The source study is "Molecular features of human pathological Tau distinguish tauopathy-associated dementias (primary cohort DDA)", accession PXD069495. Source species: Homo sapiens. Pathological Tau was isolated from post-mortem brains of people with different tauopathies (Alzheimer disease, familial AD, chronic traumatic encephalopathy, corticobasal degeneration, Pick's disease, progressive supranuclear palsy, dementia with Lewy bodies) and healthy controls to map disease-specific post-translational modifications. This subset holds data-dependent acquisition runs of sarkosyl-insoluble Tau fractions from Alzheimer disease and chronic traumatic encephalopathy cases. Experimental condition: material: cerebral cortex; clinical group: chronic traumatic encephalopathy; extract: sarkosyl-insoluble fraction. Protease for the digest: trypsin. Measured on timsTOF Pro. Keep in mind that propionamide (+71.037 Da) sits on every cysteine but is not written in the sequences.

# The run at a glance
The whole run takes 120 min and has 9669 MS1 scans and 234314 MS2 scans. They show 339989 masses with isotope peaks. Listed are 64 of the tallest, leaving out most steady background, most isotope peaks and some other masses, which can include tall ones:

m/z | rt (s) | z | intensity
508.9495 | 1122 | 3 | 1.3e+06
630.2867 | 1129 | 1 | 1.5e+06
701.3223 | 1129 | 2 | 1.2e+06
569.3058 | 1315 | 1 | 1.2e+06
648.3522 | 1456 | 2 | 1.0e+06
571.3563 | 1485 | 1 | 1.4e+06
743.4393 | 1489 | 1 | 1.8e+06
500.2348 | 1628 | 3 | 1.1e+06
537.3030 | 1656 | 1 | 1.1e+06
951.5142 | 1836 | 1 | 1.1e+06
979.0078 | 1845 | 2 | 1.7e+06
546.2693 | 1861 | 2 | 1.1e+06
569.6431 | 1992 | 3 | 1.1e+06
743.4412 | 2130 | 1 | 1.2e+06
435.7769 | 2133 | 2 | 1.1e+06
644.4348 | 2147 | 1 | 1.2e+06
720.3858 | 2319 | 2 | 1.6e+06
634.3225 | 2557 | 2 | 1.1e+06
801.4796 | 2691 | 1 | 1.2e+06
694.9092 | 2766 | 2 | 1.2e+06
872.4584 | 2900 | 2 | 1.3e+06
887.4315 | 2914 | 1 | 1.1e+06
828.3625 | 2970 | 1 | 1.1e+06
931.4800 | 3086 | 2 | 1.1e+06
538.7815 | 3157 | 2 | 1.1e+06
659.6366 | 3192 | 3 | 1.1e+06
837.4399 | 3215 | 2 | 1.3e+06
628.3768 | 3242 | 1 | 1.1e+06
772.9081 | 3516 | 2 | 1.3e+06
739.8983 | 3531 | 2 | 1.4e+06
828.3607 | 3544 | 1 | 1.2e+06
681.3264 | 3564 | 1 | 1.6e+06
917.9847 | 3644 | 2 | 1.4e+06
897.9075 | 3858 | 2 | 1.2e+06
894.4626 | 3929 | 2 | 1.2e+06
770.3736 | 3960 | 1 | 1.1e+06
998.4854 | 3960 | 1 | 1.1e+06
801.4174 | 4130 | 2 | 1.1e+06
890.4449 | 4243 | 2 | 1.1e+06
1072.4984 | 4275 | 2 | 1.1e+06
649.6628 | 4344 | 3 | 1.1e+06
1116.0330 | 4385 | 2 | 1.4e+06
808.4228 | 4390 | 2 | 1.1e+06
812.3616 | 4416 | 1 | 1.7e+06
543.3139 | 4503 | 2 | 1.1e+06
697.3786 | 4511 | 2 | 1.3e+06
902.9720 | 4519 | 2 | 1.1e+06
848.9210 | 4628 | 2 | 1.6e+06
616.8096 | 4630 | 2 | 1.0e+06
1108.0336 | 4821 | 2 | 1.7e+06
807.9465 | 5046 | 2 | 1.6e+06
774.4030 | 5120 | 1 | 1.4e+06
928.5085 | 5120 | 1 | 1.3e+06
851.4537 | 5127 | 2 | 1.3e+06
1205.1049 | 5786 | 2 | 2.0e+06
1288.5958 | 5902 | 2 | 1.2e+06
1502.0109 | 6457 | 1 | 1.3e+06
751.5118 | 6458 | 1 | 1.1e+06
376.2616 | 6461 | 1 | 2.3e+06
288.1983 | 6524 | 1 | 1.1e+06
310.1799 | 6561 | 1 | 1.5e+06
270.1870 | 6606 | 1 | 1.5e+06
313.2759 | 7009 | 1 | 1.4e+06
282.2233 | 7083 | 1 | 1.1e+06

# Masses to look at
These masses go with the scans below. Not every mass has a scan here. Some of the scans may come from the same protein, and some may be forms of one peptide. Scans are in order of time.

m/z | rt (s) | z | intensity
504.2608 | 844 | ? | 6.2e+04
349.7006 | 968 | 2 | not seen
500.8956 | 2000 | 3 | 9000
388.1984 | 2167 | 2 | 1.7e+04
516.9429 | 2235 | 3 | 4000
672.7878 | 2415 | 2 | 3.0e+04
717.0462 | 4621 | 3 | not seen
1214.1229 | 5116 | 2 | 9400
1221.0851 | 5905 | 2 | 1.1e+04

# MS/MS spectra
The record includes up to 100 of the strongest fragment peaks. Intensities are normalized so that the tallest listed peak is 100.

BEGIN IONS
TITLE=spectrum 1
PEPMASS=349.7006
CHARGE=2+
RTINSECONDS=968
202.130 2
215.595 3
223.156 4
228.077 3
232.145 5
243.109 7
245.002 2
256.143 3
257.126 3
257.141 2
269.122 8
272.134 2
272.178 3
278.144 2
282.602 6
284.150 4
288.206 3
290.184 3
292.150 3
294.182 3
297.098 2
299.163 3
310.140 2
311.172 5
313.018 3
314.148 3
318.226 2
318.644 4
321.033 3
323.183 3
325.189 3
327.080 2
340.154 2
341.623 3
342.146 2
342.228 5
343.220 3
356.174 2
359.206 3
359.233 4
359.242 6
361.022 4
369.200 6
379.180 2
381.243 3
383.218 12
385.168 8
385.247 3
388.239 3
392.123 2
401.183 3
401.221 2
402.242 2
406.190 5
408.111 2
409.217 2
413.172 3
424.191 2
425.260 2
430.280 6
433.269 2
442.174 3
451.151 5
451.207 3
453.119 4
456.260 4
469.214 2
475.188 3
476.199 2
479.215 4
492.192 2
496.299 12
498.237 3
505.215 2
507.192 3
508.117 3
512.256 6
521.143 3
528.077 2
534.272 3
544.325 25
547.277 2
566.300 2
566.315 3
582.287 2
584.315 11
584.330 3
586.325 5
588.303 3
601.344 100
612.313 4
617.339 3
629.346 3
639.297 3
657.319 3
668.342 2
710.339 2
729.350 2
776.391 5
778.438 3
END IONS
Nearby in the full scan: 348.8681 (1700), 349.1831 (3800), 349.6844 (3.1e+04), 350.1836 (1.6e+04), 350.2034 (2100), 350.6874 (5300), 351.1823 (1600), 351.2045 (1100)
What each peak is: 288.206 = y2, 359.242 = y3, 430.280 = y4, 544.325 = y5, 601.344 = y6, 269.122 = b3, 584.315 = y6-NH3, 243.109 = int GNA, 257.126 = int NAA, 314.148 = int GNAA
Peptide candidates:
* PGNAAIR - 0.98

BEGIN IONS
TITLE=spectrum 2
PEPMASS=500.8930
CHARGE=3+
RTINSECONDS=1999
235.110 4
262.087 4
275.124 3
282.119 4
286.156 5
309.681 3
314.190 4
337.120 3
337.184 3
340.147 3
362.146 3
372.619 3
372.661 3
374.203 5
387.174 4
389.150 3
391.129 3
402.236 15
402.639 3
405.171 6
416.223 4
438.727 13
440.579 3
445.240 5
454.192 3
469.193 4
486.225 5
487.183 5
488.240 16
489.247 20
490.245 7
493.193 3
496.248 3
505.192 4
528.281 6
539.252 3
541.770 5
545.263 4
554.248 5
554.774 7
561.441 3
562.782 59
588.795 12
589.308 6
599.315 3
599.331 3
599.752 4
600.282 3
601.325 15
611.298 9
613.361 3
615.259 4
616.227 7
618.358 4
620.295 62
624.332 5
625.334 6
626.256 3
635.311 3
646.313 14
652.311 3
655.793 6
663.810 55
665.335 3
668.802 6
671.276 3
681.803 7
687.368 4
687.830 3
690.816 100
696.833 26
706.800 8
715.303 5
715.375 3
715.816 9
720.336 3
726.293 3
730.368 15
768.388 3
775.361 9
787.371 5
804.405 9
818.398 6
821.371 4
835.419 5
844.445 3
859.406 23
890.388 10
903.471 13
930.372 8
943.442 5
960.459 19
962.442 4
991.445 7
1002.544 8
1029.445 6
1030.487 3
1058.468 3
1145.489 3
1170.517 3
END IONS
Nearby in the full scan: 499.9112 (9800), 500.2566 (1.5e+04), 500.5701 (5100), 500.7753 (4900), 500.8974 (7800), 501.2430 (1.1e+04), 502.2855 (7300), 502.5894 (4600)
What each peak is: 618.358 = y4, 309.681 = y4²⁺, 374.203 = y5²⁺, 438.727 = y6²⁺, 489.247 = y7²⁺, 562.782 = y8²⁺, 620.295 = y9²⁺, 663.810 = y10²⁺, 262.087 = b2, 488.240 = y3-NH3, 601.325 = y4-NH3, 730.368 = y5-NH3, 859.406 = y6-NH3, 960.459 = y7-NH3, 611.298 = y9-H2O²⁺, 493.193 = int DFTE
Peptide candidates:
* CSDFTEEICRR - 0.99

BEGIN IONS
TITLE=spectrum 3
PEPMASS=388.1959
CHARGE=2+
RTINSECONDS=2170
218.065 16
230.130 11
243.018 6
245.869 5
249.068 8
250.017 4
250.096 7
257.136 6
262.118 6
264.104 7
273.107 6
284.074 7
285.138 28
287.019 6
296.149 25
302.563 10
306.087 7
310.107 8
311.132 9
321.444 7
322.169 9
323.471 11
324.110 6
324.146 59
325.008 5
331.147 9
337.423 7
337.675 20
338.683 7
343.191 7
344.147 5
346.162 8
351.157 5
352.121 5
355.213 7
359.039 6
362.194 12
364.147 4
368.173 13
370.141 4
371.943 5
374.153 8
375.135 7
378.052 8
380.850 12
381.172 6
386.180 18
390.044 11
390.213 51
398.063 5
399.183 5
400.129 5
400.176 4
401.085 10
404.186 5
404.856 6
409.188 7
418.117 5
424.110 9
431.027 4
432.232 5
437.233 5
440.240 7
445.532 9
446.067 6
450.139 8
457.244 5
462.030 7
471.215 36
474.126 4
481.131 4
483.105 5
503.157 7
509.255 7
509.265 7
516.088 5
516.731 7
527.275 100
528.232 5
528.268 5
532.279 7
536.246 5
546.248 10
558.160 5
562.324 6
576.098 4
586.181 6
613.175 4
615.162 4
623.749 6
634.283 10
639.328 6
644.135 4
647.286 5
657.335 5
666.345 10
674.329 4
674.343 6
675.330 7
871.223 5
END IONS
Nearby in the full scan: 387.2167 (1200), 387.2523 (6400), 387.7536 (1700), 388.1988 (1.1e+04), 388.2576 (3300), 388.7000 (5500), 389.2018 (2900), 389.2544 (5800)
What each peak is: no assignments
Peptide candidates: no peptide assigned

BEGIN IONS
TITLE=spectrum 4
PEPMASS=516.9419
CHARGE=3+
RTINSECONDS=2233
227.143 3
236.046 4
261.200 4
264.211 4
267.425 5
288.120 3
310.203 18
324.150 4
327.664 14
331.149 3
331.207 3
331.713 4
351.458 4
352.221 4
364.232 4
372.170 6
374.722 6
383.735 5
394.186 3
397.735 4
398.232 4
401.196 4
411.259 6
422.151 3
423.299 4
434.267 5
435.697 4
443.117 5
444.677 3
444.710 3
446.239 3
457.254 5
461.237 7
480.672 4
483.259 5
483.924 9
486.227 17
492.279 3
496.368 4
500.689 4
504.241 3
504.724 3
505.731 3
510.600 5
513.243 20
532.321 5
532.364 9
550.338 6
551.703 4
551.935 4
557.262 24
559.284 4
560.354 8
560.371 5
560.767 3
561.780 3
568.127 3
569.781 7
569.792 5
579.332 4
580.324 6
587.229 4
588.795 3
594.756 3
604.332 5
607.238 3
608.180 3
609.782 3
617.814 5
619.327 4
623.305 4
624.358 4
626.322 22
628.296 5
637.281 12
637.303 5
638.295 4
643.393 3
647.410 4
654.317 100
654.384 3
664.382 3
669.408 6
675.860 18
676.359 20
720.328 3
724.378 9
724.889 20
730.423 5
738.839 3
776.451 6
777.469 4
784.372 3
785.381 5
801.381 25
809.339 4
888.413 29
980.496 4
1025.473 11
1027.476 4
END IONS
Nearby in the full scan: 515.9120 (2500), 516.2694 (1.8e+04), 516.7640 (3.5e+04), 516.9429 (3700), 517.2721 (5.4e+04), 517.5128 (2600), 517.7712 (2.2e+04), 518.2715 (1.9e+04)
What each peak is: 486.227 = y3, 557.262 = y4, 654.317 = y5, 327.664 = y5²⁺, 801.381 = y6, 401.196 = y6²⁺, 888.413 = y7, 444.710 = y7²⁺, 1025.473 = y8, 513.243 = y8²⁺, 569.781 = y9²⁺, 626.322 = y10²⁺, 675.860 = y11²⁺, 724.378 = y12²⁺, 483.259 = y12³⁺, 411.259 = b4, 331.207 = b6²⁺, 374.722 = b7²⁺, 619.327 = b11²⁺, 637.281 = y5-NH3, 504.241 = y8-H2O²⁺, 504.724 = y8-NH3²⁺, 560.767 = y9-H2O²⁺, 617.814 = y10-NH3²⁺, 643.393 = b6-H2O, 730.423 = b7-H2O, 364.232 = int LIH, 372.170 = int HSF, 423.299 = int PVLI, 560.354 = int PVLIH, 676.359 = y11²⁺ iso1
Peptide candidates:
* TPVLIHSFPACHR - 0.99

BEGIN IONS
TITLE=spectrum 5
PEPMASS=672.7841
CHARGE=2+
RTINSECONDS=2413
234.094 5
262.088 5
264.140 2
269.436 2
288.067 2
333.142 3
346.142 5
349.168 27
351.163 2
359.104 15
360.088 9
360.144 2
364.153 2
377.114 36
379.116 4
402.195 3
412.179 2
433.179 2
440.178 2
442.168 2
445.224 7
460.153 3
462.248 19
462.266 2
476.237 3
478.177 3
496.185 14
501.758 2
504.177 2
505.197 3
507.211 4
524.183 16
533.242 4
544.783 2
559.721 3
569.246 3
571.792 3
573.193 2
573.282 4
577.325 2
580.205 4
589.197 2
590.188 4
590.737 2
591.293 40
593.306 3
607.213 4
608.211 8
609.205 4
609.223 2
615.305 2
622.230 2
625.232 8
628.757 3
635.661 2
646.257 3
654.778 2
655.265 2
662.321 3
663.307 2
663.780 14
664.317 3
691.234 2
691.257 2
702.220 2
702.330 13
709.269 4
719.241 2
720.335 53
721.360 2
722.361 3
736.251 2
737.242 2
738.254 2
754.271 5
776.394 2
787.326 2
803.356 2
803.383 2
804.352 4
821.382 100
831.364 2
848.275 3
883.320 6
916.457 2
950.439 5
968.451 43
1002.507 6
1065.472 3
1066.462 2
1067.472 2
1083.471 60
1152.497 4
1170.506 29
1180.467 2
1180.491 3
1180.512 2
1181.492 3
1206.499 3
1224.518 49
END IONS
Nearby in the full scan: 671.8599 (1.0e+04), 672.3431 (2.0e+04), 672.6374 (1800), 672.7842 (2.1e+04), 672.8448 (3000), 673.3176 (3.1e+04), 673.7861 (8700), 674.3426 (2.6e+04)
What each peak is: 349.168 = y2, 462.248 = y3, 591.293 = y4, 720.335 = y5, 821.382 = y6, 968.451 = y7, 1083.471 = y8, 1170.506 = y9, 262.088 = b2, 377.114 = b3, 524.183 = b4, 625.232 = b5, 754.271 = b6, 883.320 = b7, 445.224 = y3-NH3, 573.282 = y4-H2O, 702.330 = y5-H2O, 803.383 = y6-H2O, 804.352 = y6-NH3, 402.195 = y6-H2O²⁺, 950.439 = y7-H2O, 1065.472 = y8-H2O, 1066.462 = y8-NH3, 533.242 = y8-H2O²⁺, 1152.497 = y9-H2O, 359.104 = b3-H2O, 607.213 = b5-H2O, 736.251 = b6-H2O, 234.094 = a2, 496.185 = a4, 663.780 = p-H2O²⁺, 346.142 = int DFT-H2O, 360.144 = int TEE, 364.153 = int DFT, 507.211 = int FTEE, 1067.472 = y8-NH3 iso1
Peptide candidates:
* CSDFTEEICR - 0.99

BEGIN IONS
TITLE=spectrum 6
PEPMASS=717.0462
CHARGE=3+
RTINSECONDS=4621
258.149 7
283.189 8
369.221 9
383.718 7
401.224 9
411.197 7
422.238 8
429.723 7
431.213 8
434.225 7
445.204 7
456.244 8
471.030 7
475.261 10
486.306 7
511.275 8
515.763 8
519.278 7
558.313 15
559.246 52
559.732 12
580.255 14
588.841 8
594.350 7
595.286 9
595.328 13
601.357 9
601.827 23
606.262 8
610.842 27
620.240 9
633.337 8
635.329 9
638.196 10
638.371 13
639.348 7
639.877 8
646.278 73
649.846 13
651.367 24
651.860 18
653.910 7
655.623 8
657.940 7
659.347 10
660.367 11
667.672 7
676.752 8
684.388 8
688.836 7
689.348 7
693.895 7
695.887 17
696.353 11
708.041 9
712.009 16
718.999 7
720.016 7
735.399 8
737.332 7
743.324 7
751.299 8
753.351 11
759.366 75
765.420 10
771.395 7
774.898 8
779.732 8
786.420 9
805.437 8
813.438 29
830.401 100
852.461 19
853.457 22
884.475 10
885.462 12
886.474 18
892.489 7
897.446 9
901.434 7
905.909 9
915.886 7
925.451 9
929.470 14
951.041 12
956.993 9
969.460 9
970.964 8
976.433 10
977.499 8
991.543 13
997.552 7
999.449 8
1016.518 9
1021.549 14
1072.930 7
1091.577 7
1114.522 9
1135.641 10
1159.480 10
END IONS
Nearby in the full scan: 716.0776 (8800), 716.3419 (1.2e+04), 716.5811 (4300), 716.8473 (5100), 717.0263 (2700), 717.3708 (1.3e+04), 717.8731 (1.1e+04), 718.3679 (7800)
What each peak is: 559.246 = y5, 646.278 = y6, 759.366 = y7, 830.401 = y8, 929.470 = y9, 1016.518 = y10, 765.420 = b8, 852.461 = b9, 475.261 = b10²⁺, 610.842 = b13²⁺, 660.367 = b14²⁺, 695.887 = b15²⁺, 884.475 = y18-NH3²⁺, 558.313 = b12-H2O²⁺, 601.827 = b13-H2O²⁺, 651.367 = b14-H2O²⁺
Peptide candidates:
* GHLGSLSLSPALSVALSPDGDR - 0.90

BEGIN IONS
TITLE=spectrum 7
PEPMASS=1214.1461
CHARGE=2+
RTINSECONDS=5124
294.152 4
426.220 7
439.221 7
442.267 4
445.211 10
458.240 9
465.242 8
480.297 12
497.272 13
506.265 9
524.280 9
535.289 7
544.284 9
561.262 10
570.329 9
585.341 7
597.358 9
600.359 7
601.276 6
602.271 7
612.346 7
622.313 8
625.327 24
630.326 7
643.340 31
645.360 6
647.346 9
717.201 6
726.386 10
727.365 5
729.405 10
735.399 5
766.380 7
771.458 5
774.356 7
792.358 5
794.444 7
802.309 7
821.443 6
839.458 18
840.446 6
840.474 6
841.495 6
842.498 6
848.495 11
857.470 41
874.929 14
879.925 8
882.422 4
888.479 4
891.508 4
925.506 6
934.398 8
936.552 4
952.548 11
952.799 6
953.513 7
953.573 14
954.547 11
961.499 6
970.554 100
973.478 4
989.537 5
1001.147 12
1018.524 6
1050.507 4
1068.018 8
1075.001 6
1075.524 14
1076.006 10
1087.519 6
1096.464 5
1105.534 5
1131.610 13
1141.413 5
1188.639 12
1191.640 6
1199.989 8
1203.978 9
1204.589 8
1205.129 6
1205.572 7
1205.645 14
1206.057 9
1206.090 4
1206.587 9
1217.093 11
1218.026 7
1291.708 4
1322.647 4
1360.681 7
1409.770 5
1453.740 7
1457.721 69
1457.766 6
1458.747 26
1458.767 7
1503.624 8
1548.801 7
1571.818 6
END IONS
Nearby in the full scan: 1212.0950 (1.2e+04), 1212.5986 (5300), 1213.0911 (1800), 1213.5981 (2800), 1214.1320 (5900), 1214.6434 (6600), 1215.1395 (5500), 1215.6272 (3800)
What each peak is: 294.152 = y2, 535.289 = y5, 622.313 = y6, 735.399 = y7, 961.499 = y9, 1018.524 = y10, 1131.610 = y11, 1188.639 = y12, 1360.681 = y14, 1457.721 = y15, 643.340 = b7, 857.470 = b9, 970.554 = b10, 1409.770 = b15, 625.327 = b7-H2O, 726.386 = b8-H2O, 727.365 = b8-NH3, 839.458 = b9-H2O, 840.446 = b9-NH3, 952.548 = b10-H2O, 953.513 = b10-NH3, 1205.129 = p-H2O²⁺, 1205.645 = p-NH3²⁺
Peptide candidates:
* TGGVQTVTLIPGDGIGPEISAAVM[+15.9949]K - 0.99

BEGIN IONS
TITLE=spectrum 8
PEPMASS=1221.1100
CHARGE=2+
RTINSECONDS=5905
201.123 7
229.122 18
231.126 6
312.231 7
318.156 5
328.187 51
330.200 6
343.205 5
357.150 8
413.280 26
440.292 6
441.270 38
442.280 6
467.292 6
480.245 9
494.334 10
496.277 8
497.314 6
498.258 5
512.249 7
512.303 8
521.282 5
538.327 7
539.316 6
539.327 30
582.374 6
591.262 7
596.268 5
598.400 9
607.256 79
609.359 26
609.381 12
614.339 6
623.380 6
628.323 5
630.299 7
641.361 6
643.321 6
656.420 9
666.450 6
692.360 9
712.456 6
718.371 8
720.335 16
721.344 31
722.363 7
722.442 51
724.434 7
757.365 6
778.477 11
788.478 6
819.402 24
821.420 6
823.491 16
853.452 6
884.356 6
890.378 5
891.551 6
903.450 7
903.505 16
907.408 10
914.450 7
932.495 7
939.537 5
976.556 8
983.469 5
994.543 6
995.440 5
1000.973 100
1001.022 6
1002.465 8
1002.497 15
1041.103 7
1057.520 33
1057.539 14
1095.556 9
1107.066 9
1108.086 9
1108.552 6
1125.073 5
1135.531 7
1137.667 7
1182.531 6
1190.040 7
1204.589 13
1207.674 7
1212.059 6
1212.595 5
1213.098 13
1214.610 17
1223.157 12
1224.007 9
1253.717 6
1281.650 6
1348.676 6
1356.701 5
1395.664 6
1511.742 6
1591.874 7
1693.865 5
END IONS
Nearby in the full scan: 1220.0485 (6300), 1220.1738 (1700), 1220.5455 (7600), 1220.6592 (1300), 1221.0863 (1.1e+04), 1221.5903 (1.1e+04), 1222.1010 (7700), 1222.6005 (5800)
What each peak is: 607.256 = y5, 720.335 = y6, 819.402 = y7, 932.495 = y8, 1095.556 = y9, 1000.973 = y17²⁺, 1057.520 = y18²⁺, 1107.066 = y19²⁺, 229.122 = b2, 328.187 = b3, 441.270 = b4, 538.327 = b5, 609.359 = b6, 722.442 = b7, 823.491 = b8, 201.123 = a2, 1212.595 = p-NH3²⁺, 498.258 = int PALTD, 1213.098 = p-NH3²⁺ iso1
Peptide candidates:
* VEVLPALTDNYMYLVIDDETK - 0.99

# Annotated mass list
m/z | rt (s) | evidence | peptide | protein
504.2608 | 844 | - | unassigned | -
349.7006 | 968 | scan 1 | PGNAAIR | HAGH
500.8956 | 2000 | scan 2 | CSDFTEEICRR | IDH3A
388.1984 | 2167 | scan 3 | unassigned | -
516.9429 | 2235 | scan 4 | TPVLIHSFPACHR | TEP1
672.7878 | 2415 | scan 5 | CSDFTEEICR | IDH3A
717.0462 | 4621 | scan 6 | GHLGSLSLSPALSVALSPDGDR | TEP1
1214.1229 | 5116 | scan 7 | TGGVQTVTLIPGDGIGPEISAAVM[+15.9949]K | IDH3A
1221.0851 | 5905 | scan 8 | VEVLPALTDNYMYLVIDDETK | HAGH

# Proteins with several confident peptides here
- Scans 1 and 8: 2 peptides of Hydroxyacylglutathione hydrolase, mitochondrial (HAGH, Q16775). These scans cover residues 51-71 and 236-242 of its 308 residues.
- Scans 2, 5 and 7: 3 peptides of Isocitrate dehydrogenase [NAD] subunit alpha, mitochondrial (IDH3A, P50213). These scans cover residues 28-52 and 351-361 of its 366 residues.
- Scans 4 and 6: 2 peptides of Telomerase protein component 1 (TEP1, Q99973). These scans cover residues 1920-1941 and 2095-2107 of its 2627 residues.